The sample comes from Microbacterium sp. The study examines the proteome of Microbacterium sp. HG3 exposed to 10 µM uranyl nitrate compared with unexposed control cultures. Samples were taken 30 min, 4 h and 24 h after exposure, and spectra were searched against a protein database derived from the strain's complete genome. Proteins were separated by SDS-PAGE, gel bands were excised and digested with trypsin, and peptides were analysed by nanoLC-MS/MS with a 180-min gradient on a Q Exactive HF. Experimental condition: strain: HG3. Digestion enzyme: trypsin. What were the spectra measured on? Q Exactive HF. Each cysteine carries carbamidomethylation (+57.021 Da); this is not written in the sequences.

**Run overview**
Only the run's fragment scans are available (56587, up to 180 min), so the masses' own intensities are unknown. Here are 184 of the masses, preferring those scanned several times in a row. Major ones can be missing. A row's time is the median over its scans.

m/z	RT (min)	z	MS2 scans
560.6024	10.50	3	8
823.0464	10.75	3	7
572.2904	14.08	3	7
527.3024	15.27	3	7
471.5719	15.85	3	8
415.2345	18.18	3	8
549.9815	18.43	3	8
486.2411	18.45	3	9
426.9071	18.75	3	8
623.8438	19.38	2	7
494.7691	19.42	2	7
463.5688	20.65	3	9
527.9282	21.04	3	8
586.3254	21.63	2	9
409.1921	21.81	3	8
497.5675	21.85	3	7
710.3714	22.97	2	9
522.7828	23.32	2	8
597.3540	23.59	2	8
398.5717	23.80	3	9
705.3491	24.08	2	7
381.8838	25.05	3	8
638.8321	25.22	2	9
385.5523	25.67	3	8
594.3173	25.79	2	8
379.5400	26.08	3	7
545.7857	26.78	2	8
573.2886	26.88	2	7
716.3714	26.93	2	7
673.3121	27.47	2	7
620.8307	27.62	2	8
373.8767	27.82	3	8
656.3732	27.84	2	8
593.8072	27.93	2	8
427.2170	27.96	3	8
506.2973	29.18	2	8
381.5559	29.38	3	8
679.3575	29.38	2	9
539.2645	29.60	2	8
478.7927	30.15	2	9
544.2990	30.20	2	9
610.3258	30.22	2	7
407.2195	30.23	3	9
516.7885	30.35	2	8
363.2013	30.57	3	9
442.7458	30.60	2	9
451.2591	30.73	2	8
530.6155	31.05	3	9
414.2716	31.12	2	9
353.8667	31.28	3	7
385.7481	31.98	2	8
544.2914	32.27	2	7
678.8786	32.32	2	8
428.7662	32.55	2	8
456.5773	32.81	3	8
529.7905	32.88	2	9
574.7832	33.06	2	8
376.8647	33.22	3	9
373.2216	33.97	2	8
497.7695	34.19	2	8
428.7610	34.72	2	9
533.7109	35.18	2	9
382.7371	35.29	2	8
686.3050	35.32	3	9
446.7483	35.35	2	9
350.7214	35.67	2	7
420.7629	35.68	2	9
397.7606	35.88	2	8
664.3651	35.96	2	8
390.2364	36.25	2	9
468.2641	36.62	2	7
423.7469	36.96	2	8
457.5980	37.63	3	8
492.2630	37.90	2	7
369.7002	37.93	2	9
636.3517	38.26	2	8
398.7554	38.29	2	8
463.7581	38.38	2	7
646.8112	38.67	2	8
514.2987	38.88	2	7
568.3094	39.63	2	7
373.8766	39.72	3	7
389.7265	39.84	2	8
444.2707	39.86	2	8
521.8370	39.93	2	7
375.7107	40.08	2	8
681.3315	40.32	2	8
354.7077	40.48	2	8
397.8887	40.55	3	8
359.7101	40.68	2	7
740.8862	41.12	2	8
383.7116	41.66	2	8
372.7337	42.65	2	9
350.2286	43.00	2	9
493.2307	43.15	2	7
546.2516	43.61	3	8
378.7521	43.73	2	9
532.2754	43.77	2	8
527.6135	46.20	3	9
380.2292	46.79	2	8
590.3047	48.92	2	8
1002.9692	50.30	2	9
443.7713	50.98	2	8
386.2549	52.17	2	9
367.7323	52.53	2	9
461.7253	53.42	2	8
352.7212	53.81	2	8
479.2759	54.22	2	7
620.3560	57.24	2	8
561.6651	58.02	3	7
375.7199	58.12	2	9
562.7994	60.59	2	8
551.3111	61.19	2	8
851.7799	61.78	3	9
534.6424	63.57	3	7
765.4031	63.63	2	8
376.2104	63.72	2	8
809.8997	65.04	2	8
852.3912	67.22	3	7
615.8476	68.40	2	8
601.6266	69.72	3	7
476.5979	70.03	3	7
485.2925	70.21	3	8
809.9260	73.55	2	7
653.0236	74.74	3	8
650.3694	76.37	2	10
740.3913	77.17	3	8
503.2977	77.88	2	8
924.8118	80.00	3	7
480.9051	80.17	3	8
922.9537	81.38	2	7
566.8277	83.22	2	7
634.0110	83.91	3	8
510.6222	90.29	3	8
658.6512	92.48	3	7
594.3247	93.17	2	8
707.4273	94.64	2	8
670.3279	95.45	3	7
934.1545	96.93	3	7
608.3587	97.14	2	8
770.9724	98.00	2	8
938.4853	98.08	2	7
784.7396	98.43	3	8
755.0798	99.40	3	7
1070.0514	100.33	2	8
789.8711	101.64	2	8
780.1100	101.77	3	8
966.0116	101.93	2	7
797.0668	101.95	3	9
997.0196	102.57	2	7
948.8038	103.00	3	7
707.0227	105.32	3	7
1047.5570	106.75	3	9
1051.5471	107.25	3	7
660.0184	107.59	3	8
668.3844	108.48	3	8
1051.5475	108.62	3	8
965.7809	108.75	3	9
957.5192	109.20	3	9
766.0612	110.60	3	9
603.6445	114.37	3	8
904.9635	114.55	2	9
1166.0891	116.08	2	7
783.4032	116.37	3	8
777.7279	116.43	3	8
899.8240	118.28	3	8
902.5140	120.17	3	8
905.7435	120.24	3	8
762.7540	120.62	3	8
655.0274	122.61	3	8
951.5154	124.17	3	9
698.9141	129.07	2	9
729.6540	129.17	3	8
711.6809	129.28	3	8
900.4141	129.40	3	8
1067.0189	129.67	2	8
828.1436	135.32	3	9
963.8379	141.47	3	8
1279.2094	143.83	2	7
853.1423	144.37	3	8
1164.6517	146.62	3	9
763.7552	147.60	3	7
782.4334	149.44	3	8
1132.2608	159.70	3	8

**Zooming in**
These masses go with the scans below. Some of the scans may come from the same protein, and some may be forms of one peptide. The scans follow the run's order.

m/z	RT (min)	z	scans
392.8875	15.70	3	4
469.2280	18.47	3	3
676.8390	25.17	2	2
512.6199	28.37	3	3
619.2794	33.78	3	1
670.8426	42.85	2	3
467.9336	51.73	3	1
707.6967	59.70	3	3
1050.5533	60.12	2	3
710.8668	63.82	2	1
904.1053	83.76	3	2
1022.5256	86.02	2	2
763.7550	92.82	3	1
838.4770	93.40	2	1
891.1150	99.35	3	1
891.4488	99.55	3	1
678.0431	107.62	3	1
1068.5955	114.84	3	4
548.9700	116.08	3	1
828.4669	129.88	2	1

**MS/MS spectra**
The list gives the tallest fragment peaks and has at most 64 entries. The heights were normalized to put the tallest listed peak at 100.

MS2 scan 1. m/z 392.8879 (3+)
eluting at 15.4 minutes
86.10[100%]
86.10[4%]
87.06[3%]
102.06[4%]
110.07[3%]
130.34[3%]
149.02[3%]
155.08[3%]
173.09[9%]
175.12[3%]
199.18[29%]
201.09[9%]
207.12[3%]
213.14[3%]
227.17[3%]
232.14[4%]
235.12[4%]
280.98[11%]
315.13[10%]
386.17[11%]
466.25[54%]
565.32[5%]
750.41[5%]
Peak identities: 175.12 is y1+ +R; 232.14 is y2+ +G; 466.25 is y4+ +PH; 565.32 is y5+ +V; 750.41 is y7+ +NA; 227.17 is b2+ +II; 199.18 is a2+; 173.09 is AE-CO internal; 201.09 is AE internal; 207.12 is PH-CO internal; 235.12 is PH internal; 315.13 is AEN internal; 386.17 is AENA internal; 86.10 is immonium L/I; 87.06 is immonium N; 102.06 is immonium E; 110.07 is immonium H
Candidate: IIAENAVPHGR (prob. 99%)

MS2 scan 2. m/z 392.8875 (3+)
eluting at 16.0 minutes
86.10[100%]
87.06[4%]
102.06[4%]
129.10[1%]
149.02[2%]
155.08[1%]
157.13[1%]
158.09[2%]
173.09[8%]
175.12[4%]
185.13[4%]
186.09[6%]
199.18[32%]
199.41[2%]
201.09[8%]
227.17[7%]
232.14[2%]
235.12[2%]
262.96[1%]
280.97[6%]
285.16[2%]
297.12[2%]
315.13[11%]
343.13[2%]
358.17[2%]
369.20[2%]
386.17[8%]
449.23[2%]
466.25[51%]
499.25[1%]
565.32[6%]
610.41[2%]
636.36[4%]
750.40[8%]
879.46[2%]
Same precursor as scan 1. The peaks in common include that scan's b2+, y1+, y2+, y4+, y5+ and y7+.
Peak identities: 175.12 is y1+ +R; 232.14 is y2+ +G; 369.20 is y3+ +H; 466.25 is y4+ +P; 565.32 is y5+ +V; 636.36 is y6+ +A; 750.40 is y7+ +N; 879.46 is y8+ +E; 227.17 is b2+ +II; 158.09 is y1-NH3+; 449.23 is y4-NH3+; 199.18 is a2+; 157.13 is IA-CO internal; 173.09 is AE-CO internal; 185.13 is IA internal; 186.09 is NA internal; 201.09 is AE internal; 235.12 is PH internal; 285.16 is NAV internal; 297.12 is AEN-H2O internal; 315.13 is AEN internal; 386.17 is AENA internal; 86.10 is immonium L/I; 87.06 is immonium N; 102.06 is immonium E
Candidate: IIAENAVPHGR (prob. 99%)

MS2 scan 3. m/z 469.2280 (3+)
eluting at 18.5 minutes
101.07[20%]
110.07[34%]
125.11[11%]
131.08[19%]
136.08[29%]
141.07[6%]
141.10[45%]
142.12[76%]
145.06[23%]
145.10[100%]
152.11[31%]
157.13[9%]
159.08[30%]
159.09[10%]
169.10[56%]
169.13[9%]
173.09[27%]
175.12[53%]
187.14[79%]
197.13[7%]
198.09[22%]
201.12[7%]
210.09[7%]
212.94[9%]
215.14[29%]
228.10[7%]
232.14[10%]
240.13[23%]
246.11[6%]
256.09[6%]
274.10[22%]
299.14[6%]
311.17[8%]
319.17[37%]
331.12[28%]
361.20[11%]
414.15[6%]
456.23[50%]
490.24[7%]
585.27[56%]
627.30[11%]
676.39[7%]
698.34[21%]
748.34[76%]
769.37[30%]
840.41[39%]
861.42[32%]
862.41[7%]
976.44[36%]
Peak identities: 175.12 is y1+ +R; 232.14 is y2+ +G; 319.17 is y3+ +S; 456.23 is y4+ +H; 585.27 is y5+ +E; 748.34 is y6+ +Y; 861.42 is y7+ +L; 976.44 is y8+ +D; 215.14 is b2+ +LT; 197.13 is b2-H2O+; 187.14 is a2+; 131.08 is TG-CO internal; 141.07 is TG-H2O internal; 145.06 is GS internal; 159.08 is TG internal; 228.10 is TGS-H2O internal; 246.11 is TGS internal; 256.09 is SAD-H2O internal; 274.10 is SAD internal; 331.12 is GSAD internal; 110.07 is immonium H; 136.08 is immonium Y
Candidate: LTGSADLYEHSGR (prob. 99%)
Protein: Glycogen operon protein GlgX homolog (glgX_1, A0A4Y3QN28, Microbacterium testaceum)

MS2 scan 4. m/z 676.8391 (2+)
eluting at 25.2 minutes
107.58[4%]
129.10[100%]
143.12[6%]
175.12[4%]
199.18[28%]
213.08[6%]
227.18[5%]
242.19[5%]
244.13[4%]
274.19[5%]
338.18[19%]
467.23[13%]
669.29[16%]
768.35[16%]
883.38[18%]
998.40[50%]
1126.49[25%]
Peak identities: 175.12 is y1+ +R; 338.18 is y2+ +Y; 467.23 is y3+ +E; 669.29 is y5+ +SD; 768.35 is y6+ +V; 883.38 is y7+ +D; 998.40 is y8+ +D; 1126.49 is y9+ +K; 227.18 is b2+ +LL; 199.18 is a2+; 242.19 is LK internal; 244.13 is KD internal
Candidate: LLKDDVSDEYR (prob. 50%); alternatively LIKDDVSDEYR (prob. 50%)
The sequence fits with Ile and with Leu.
Protein: Phosphoglycerate dehydrogenase (serA, A0ACD4B1K4, Microbacterium maritypicum)

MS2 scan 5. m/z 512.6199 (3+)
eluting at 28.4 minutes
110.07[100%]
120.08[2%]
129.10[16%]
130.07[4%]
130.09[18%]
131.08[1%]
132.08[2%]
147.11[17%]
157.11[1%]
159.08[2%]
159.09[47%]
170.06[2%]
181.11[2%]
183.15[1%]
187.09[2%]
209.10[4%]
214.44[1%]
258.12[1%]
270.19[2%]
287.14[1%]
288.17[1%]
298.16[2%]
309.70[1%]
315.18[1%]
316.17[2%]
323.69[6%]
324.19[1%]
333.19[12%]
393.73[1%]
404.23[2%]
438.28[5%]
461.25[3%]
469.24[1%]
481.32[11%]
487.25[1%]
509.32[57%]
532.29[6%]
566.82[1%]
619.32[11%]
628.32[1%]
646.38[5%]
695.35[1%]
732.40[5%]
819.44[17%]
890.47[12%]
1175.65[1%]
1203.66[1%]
Peak identities: 147.11 is y1+ +K; 333.19 is y2+ +W; 404.23 is y3+ +A; 461.25 is y4+ +G; 532.29 is y5+ +A; 619.32 is y6+ +S; 732.40 is y7+ +L; 819.44 is y8+ +S; 890.47 is y9+ +A; 270.19 is b2+ +RI; 438.28 is b4+ +PA; 509.32 is b5+ +A; 646.38 is b6+ +H; 323.69 is b6++; 566.82 is b12++; 1203.66 is b13+ +A; 129.10 is y1-H2O+; 130.09 is y1-NH3+; 316.17 is y2-NH3+; 315.18 is b6-NH3++; 481.32 is a5+; 131.08 is AS-CO internal; 159.08 is AS internal; 181.11 is AH-CO internal; 209.10 is AH internal; 258.12 is AW internal; 287.14 is SAGA internal; 110.07 is immonium H; 159.09 is immonium W
Candidate: RIPAAHASLSAGAWK (prob. 98%)
Protein: Phosphoglycerate dehydrogenase (serA, A0ACD4B1K4, Microbacterium maritypicum)

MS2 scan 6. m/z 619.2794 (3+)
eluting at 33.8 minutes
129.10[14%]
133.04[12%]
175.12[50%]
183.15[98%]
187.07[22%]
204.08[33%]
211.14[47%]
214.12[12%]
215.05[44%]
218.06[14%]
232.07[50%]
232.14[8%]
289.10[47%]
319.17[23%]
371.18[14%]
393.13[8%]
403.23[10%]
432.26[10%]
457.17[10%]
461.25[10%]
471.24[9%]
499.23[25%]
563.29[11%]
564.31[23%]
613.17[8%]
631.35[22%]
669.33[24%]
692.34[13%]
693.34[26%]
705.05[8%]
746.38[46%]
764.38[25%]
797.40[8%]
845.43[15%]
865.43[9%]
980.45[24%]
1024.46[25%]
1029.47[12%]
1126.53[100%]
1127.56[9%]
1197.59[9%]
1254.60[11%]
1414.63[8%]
Peak identities: 175.12 is y1+ +R; 403.23 is y3+ +ID; 669.33 is y5+ +HE; 797.40 is y6+ +Q; 1029.47 is y8+ +MT; 1126.53 is y9+ +P; 1254.60 is y11+ +GA; 1414.63 is y12+ +C; 232.07 is b2+ +AC; 204.08 is a2+; 289.10 is CGA internal; 371.18 is CPL internal; 499.23 is PLCGA internal; 133.04 is immonium C(cam)
Candidate: ACPLCGAPMTQHEIDR (prob. 99%)

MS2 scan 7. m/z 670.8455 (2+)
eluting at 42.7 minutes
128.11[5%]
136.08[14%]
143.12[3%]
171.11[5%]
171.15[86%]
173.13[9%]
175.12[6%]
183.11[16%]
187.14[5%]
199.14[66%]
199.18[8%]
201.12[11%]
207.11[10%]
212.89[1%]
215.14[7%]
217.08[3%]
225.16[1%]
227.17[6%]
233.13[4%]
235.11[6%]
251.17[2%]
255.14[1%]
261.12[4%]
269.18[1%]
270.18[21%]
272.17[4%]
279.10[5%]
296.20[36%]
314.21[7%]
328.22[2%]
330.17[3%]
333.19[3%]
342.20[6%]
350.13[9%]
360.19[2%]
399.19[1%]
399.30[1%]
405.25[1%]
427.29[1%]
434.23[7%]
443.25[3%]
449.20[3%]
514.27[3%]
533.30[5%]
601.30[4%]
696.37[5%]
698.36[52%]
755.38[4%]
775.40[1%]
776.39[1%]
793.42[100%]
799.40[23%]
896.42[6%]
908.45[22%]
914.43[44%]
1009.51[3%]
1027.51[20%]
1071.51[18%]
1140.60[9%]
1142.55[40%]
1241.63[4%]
Peak identities: 175.12 is y1+ +R; 333.19 is y3+ +SA; 434.23 is y4+ +T; 533.30 is y5+ +V; 696.37 is y6+ +Y; 793.42 is y7+ +P; 908.45 is y8+ +D; 1071.51 is y9+ +Y; 1142.55 is y10+ +A; 199.14 is b2+ +VV; 270.18 is b3+ +A; 775.40 is y7-H2O+; 776.39 is y7-NH3+; 171.15 is a2+; 143.12 is VA-CO internal; 171.11 is VA internal; 207.11 is AY-CO internal; 233.13 is PY-CO internal; 235.11 is AY internal; 261.12 is PY internal; 279.10 is YD internal; 350.13 is AYD internal; 360.19 is PYV internal; 449.20 is VAYD internal; 136.08 is immonium Y
Candidate: VVAYDPYVTSAR (prob. 99%)
Protein: Phosphoglycerate dehydrogenase (serA, A0ACD4B1K4, Microbacterium maritypicum)
Looks chimeric with: VTLLDTPSGGGAPR (2+), giving 201.12 is b2+; 272.17 is y2+; 314.21 is b3+; 427.29 is b4+; 514.27 is y6+; 601.30 is y7+; 698.36 is y8+; 799.40 is y9+; 914.43 is y10+; 1027.51 is y11+; 1140.60 is y12+

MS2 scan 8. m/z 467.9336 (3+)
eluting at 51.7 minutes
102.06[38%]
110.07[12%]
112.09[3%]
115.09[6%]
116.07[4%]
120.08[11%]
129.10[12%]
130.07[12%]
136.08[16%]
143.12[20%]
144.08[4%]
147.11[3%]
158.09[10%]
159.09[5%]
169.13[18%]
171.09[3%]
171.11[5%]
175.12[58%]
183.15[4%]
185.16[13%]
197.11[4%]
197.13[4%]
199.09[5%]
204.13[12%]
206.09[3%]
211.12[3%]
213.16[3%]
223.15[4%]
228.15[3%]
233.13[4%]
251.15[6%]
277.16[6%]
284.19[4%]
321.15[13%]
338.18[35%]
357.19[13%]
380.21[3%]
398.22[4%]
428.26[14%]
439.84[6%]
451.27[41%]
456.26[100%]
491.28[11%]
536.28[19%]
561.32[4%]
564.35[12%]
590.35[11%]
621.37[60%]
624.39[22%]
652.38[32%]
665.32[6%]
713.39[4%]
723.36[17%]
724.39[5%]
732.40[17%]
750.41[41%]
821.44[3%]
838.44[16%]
Peak identities: 175.12 is y1+ +R; 338.18 is y2+ +Y; 451.27 is y3+ +L; 564.35 is y4+ +L; 621.37 is y5+ +G; 750.41 is y6+ +E; 228.15 is b2+ +AR; 357.19 is b3+ +E; 456.26 is b4+ +V; 277.16 is b5++ +P; 652.38 is b6+ +V; 838.44 is b8+ +EG; 158.09 is y1-NH3+; 321.15 is y2-NH3+; 732.40 is y6-H2O+; 211.12 is b2-NH3+; 536.28 is b5-NH3+; 428.26 is a4+; 624.39 is a6+; 143.12 is GL-CO internal; 169.13 is VP-CO internal; 171.11 is GL internal; 197.13 is VP internal; 284.19 is GLL internal; 102.06 is immonium E; 112.09 is immonium R-NH3; 136.08 is immonium Y
Candidate: AREVPVEGLLYR (prob. 99%)

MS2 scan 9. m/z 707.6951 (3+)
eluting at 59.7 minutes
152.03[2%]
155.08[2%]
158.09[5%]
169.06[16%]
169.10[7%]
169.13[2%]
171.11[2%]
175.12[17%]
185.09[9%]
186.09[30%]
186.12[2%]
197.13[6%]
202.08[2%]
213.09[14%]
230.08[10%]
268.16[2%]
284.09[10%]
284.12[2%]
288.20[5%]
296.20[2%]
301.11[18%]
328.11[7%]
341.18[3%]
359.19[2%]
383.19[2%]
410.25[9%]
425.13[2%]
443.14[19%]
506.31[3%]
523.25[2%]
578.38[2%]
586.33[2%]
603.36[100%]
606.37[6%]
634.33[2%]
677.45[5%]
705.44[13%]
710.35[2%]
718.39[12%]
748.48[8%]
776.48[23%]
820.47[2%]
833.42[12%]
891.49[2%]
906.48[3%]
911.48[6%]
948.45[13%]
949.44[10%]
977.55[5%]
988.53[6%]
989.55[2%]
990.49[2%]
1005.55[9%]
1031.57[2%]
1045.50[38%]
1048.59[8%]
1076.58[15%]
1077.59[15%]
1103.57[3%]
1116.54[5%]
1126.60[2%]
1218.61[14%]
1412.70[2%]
Peak identities: 175.12 is y1+ +R; 288.20 is y2+ +L; 506.31 is y4+ +AF; 603.36 is y5+ +P; 718.39 is y6+ +D; 833.42 is y7+ +D; 948.45 is y8+ +D; 1045.50 is y9+ +P; 523.25 is y9++; 1116.54 is y10+ +A; 186.09 is b2+ +AN; 301.11 is b3+ +D; 710.35 is b7+; 906.48 is b9+ +PV; 1005.55 is b10+ +V; 1076.58 is b11+ +A; 586.33 is y5-NH3+; 169.06 is b2-NH3+; 284.09 is b3-NH3+; 988.53 is b10-NH3+; 158.09 is a2+; 977.55 is a10+; 1048.59 is a11+; 155.08 is PG internal; 169.10 is AP internal; 169.13 is PV-CO internal; 171.11 is VA internal; 185.09 is DP-CO internal; 197.13 is PV internal; 202.08 is ND-CO internal; 213.09 is DP internal; 230.08 is ND internal; 268.16 is VAP internal; 284.12 is APD internal; 296.20 is PVV internal; 328.11 is PDD internal; 383.19 is VAPD internal; 410.25 is PGVR internal; 443.14 is PDDD internal; 606.37 is PGVRPV internal; 1077.59 is b11+ 13C
Candidate: ANDPGVRPVVAPDDDPAFLR (prob. 99%)

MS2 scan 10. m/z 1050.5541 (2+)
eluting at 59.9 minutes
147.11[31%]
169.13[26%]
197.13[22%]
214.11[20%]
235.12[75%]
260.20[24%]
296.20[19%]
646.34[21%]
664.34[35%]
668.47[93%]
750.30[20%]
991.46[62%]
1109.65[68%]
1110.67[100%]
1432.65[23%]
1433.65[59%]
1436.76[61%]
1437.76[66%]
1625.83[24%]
Peak identities: 147.11 is y1+ +K; 260.20 is y2+ +L; 668.47 is y6+; 1109.65 is y11+; 1436.76 is y14+ +PDD; 664.34 is b7+; 991.46 is b10+ +PDD; 1432.65 is b15+; 646.34 is b7-H2O+; 169.13 is PV-CO internal; 197.13 is PV internal; 235.12 is PH internal; 296.20 is PVV internal; 1437.76 is y14+ 13C
Candidate: GLAPHSTPDDPTAGDPVVLLK (prob. 90%)

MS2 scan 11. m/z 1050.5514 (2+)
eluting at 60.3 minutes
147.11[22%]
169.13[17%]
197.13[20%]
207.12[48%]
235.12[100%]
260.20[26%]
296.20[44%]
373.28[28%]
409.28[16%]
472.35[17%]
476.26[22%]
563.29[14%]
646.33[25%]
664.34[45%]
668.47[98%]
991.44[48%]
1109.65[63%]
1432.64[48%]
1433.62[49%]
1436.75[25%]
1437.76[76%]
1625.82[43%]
The same precursor as scan 10 and at about the same time. Shared peaks include that scan's b7+, b10+, b15+, y1+, y2+, y6+, y11+ and y14+.
Peak identities: 147.11 is y1+ +K; 260.20 is y2+ +L; 373.28 is y3+ +L; 472.35 is y4+ +V; 668.47 is y6+ +PV; 1109.65 is y11+; 1436.75 is y14+ +PDD; 476.26 is b5+; 563.29 is b6+ +S; 664.34 is b7+ +T; 991.44 is b10+ +PDD; 1432.64 is b15+; 646.33 is b7-H2O+; 169.13 is PV-CO internal; 197.13 is PV internal; 207.12 is PH-CO internal; 235.12 is PH internal; 296.20 is PVV internal; 409.28 is PVVL internal
Candidate: GLAPHSTPDDPTAGDPVVLLK (prob. 90%)

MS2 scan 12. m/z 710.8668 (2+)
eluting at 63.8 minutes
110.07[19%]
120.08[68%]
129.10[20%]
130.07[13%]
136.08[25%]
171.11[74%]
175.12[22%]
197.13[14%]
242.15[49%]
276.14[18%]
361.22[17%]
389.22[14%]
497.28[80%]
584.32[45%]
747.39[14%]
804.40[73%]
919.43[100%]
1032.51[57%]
Peak identities: 175.12 is y1+ +R; 497.28 is y4+ +PPQ; 584.32 is y5+ +S; 747.39 is y6+ +Y; 804.40 is y7+ +G; 919.43 is y8+ +D; 1032.51 is y9+ +L; 171.11 is b2+ +LG; 242.15 is b3+ +A; 389.22 is b4+ +F; 361.22 is a4+; 276.14 is GAF internal; 120.08 is immonium F; 136.08 is immonium Y
Candidate: LGAFLDGYSPPQR (prob. 99%)

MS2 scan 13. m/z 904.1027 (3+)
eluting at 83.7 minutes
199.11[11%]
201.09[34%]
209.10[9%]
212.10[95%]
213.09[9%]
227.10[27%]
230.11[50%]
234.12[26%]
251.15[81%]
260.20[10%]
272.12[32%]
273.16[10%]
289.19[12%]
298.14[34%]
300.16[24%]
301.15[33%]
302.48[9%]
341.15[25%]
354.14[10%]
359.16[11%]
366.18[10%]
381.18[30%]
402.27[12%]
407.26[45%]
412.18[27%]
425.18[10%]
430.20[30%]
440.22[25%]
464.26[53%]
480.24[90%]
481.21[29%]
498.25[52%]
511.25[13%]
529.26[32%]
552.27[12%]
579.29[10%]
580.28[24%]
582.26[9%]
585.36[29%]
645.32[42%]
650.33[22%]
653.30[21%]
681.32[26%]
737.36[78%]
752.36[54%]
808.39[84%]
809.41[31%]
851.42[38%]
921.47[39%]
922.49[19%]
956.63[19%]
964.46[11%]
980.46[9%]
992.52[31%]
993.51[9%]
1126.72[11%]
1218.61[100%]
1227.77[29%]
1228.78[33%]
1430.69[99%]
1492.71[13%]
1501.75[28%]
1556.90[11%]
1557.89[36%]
Peak identities: 464.26 is y4+; 579.29 is y5+ +D; 650.33 is y6+ +A; 737.36 is y7+ +S; 808.39 is y8+ +A; 921.47 is y9+ +L; 992.52 is y10+ +A; 1218.61 is y12+ +PE; 1430.69 is y14+ +PD; 1501.75 is y15+ +A; 230.11 is b3+ +ASA; 301.15 is b4+ +A; 430.20 is b5+ +E; 529.26 is b6+ +V; 1492.71 is b15+; 552.27 is y11-H2O++; 212.10 is b3-H2O+; 412.18 is b5-H2O+; 511.25 is b6-H2O+; 273.16 is a4+; 199.11 is PE-CO internal; 201.09 is AE internal; 209.10 is HA internal; 213.09 is PD internal; 227.10 is PE internal; 272.12 is AAE internal; 298.14 is PEA internal; 300.16 is AEV internal; 354.14 is SEH internal; 359.16 is SAAE internal; 381.18 is APDP internal; 425.18 is SEHA internal
Candidate: ASAAEVVDLSEHAPDPEALASADFAAR (prob. 99%)
Looks chimeric with: LHDDVTAVITLQVIAAK (2+), giving 251.15 is b2+; 289.19 is y3+; 366.18 is b3+; 402.27 is y4+; 481.21 is b4+; 681.32 is b6+; 752.36 is b7+; 851.42 is b8+; 1126.72 is y11+; 1227.77 is y12+; 1556.90 is y15+

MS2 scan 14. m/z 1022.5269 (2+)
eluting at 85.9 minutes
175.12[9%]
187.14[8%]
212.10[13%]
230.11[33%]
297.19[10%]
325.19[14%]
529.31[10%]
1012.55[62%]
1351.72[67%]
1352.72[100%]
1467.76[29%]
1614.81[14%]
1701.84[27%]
Peak identities: 175.12 is y1+ +R; 529.31 is y5+; 1012.55 is y10+; 1351.72 is y13+ +PEL; 230.11 is b3+ +AGT; 212.10 is b3-H2O+; 325.19 is b4-H2O+; 1352.72 is y13+ 13C
Candidate: AGTISFDPELPEAVSGPISR via the M+1 peak (prob. 90%)

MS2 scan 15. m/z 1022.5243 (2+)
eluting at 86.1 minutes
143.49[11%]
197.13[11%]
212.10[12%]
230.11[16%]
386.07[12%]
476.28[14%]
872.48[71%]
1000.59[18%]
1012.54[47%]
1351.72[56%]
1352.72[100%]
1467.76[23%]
Peak identities: 1012.54 is y10+; 1351.72 is y13+ +PEL; 230.11 is b3+ +AGT; 212.10 is b3-H2O+; 1352.72 is y13+ 13C
Candidate: AGTISFDPELPEAVSGPISR via the M+1 peak (prob. 60%)

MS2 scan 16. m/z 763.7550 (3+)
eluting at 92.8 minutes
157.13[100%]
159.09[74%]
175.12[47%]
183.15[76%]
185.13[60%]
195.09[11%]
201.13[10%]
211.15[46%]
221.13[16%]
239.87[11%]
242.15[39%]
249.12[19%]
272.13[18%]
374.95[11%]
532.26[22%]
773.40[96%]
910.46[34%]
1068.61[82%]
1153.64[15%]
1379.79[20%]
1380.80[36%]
Peak identities: 175.12 is y1+ +R; 532.26 is y4+ +PME; 773.40 is y7+ +GAL; 910.46 is y8+ +H; 185.13 is b2+ +AL; 242.15 is b3+ +G; 1153.64 is b11+; 1379.79 is b13+ +LL; 157.13 is a2+; 183.15 is LP-CO internal; 195.09 is HG internal; 211.15 is LP internal; 272.13 is GVD internal
Candidate: ALGVDVVDRLDLLHGALPMER (prob. 90%)

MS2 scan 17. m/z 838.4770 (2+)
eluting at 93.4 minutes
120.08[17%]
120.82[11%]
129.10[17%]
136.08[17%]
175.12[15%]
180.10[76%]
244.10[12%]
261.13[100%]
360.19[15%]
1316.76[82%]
Peak identities: 1316.76 is y12+; 261.13 is b2+ +IM[Oxidation]; 360.19 is b3+ +V; 129.10 is y1-H2O+; 120.08 is immonium F
Candidate: IM[Oxidation]VPSFVNQGIITLK (prob. 60%)

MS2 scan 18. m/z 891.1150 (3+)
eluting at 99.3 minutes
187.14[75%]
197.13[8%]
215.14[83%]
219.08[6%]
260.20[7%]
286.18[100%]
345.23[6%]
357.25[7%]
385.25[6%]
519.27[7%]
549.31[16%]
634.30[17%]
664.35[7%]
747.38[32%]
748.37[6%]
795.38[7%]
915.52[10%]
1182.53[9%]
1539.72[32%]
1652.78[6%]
Peak identities: 345.23 is y3+ +AVR; 549.31 is y5+ +GF; 664.35 is y6+ +D; 795.38 is y7+ +M; 1182.53 is y11+; 1539.72 is y14+ +PLF; 1652.78 is y15+ +I; 215.14 is b2+ +TL; 286.18 is b3+ +A; 385.25 is b4+ +V; 197.13 is b2-H2O+; 187.14 is a2+; 357.25 is a4+; 519.27 is PAAAAH internal
Candidate: TLAVPAAAAHDIPLFDNSAMDGFAVR via the M+1 peak (prob. 90%)

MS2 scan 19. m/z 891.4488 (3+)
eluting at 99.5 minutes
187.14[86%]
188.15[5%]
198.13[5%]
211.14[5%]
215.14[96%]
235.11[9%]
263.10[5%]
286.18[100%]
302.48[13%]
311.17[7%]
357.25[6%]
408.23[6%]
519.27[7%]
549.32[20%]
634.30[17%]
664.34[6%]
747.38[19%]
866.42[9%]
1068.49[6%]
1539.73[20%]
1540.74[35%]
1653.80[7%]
Peak identities: 549.32 is y5+; 664.34 is y6+ +D; 866.42 is y8+ +AM; 1539.73 is y14+; 215.14 is b2+ +TL; 286.18 is b3+ +A; 187.14 is a2+; 211.14 is IP internal; 235.11 is FD-CO internal; 263.10 is FD internal; 311.17 is PAAA internal; 519.27 is PAAAAH internal; 188.15 is a2+ 13C; 1540.74 is y14+ 13C
Candidate: TLAVPAAAAHDIPLFDNSAMDGFAVR via the M+2 peak (prob. 50%); alternatively TLAVPAAAAHDIPLFDN[Deamidated]SAMDGFAVR via the M+1 peak (prob. 10%)
The extra dalton could be deamidation or an isotope peak.

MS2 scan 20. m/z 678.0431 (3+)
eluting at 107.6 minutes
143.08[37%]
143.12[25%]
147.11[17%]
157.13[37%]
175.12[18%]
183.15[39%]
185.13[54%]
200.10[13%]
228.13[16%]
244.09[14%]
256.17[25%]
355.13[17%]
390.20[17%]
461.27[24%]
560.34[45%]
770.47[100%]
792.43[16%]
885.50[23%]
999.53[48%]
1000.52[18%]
Peak identities: 147.11 is y1+ +K; 461.27 is y4+ +SQV; 560.34 is y5+ +V; 770.47 is y7+ +PI; 885.50 is y8+ +D; 185.13 is b2+ +LA; 256.17 is b3+ +A; 792.43 is b7+; 157.13 is a2+; 143.08 is AA internal; 228.13 is VQ internal; 244.09 is QD internal; 390.20 is FEL internal
Candidate: LAAFFELVQQDPIVSQVK (prob. 90%)
Protein: Glycogen operon protein GlgX homolog (glgX_1, A0A4Y3QN28, Microbacterium testaceum)

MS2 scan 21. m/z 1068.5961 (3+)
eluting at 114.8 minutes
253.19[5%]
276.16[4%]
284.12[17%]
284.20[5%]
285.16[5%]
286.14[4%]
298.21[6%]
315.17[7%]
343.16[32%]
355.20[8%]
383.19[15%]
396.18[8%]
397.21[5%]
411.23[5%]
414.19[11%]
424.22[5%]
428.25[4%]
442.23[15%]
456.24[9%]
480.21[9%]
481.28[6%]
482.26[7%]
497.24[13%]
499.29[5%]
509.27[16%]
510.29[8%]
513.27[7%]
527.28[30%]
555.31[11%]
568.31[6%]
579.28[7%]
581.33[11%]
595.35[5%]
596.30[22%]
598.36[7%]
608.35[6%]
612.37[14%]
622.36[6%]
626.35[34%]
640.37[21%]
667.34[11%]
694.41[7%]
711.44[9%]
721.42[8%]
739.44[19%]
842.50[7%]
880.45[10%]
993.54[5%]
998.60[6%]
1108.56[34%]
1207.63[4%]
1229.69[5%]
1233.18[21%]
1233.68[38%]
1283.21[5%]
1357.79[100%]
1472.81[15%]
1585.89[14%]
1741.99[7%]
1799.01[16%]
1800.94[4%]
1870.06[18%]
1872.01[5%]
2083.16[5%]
Peak identities: 276.16 is y2+ +EK; 842.50 is y8+; 998.60 is y9+ +R; 1357.79 is y12+ +PYV; 1472.81 is y13+ +D; 1585.89 is y14+ +I; 1741.99 is y16+ +GV; 1799.01 is y17+ +G; 1870.06 is y18+ +A; 2083.16 is y20+ +NV; 1233.18 is y24++; 298.21 is b3+ +LAL; 527.28 is b6+ +GGD; 640.37 is b7+ +L; 739.44 is b8+ +V; 509.27 is b6-H2O+; 622.36 is b7-H2O+; 721.42 is b8-H2O+; 499.29 is a6+; 612.37 is a7+; 711.44 is a8+; 284.12 is PDA internal; 285.16 is AVN internal; 343.16 is LGGD internal; 355.20 is PGIS internal; 383.19 is VPDA internal; 497.24 is PDAVN internal; 596.30 is PDAVNV internal; 1233.68 is y24++ 13C
Candidate: LALGGDLVPDAVNVAGGVIDPYVRPGISLVEK (prob. 90%)
Protein: Phosphoglycerate dehydrogenase (serA, A0ACD4B1K4, Microbacterium maritypicum)

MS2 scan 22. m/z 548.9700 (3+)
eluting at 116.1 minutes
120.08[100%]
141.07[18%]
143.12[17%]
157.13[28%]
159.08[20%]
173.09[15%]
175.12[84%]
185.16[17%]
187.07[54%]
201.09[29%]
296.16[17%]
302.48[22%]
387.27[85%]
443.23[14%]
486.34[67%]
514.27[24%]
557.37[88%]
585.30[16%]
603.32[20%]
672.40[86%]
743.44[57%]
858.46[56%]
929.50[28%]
Peak identities: 175.12 is y1+ +R; 387.27 is y3+ +LV; 486.34 is y4+ +V; 557.37 is y5+ +A; 672.40 is y6+ +D; 743.44 is y7+ +A; 858.46 is y8+ +D; 929.50 is y9+ +A; 201.09 is b2+ +EA; 603.32 is b6+; 296.16 is b3-H2O+; 443.23 is b4-H2O+; 514.27 is b5-H2O+; 585.30 is b6-H2O+; 173.09 is a2+; 159.08 is AD-CO internal; 187.07 is AD internal; 120.08 is immonium F
Candidate: EALFAALADADAVLVR (prob. 99%)
Protein: Phosphoglycerate dehydrogenase (serA, A0ACD4B1K4, Microbacterium maritypicum)

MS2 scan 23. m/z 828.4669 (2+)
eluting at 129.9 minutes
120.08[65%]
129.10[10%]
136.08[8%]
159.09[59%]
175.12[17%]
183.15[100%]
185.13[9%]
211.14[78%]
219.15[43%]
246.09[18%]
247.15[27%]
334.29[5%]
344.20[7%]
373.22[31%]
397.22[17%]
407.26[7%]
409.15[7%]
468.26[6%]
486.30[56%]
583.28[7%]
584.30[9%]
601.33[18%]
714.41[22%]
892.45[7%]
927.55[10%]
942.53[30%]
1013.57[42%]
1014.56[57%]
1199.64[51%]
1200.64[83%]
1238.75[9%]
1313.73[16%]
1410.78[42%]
Peak identities: 175.12 is y1+ +R; 373.22 is y3+ +PT; 486.30 is y4+ +L; 601.33 is y5+ +D; 714.41 is y6+ +L; 942.53 is y8+ +DI; 1013.57 is y9+ +A; 1199.64 is y10+ +W; 247.15 is b2+ +VF; 344.20 is b3+ +P; 584.30 is y5-NH3+; 219.15 is a2+; 183.15 is PL-CO internal; 211.14 is PL internal; 397.22 is PLW internal; 120.08 is immonium F; 159.09 is immonium W
Candidate: VFPLWADILDLPTR (prob. 90%)

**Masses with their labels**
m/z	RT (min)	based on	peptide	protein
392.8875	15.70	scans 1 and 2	IIAENAVPHGR	-
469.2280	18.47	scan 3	LTGSADLYEHSGR	Glycogen operon protein GlgX homolog (A0A4Y3QN28)
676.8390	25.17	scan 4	LLKDDVSDEYR (I or L uncertain)	serA
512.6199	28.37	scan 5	RIPAAHASLSAGAWK	serA
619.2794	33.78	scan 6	ACPLCGAPMTQHEIDR	-
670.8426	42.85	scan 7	VVAYDPYVTSAR	serA
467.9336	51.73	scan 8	AREVPVEGLLYR	-
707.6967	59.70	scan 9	ANDPGVRPVVAPDDDPAFLR	-
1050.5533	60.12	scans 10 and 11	GLAPHSTPDDPTAGDPVVLLK	-
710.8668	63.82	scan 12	LGAFLDGYSPPQR	-
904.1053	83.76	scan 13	ASAAEVVDLSEHAPDPEALASADFAAR	-
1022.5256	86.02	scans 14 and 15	AGTISFDPELPEAVSGPISR via the M+1 peak	-
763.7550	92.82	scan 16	ALGVDVVDRLDLLHGALPMER	-
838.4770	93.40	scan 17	IM[Oxidation]VPSFVNQGIITLK (uncertain)	-
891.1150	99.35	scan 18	TLAVPAAAAHDIPLFDNSAMDGFAVR via the M+1 peak	-
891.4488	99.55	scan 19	TLAVPAAAAHDIPLFDNSAMDGFAVR via the M+2 peak (only a guess)	-
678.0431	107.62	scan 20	LAAFFELVQQDPIVSQVK	Glycogen operon protein GlgX homolog (A0A4Y3QN28)
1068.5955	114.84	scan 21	LALGGDLVPDAVNVAGGVIDPYVRPGISLVEK	serA
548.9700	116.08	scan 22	EALFAALADADAVLVR	serA
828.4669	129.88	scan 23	VFPLWADILDLPTR	-

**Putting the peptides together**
- Scans 3 and 20: 2 peptides of Glycogen operon protein GlgX homolog (glgX_1, A0A4Y3QN28, Microbacterium testaceum). These scans cover residues 362-379 and 430-442 of its 740 residues.
- Scans 4, 5, 7, 21 and 22: 5 peptides of Phosphoglycerate dehydrogenase (serA, A0ACD4B1K4, Microbacterium maritypicum). These scans cover residues 35-50, 116-130, 167-178, 305-336 and 403-413 of its 534 residues.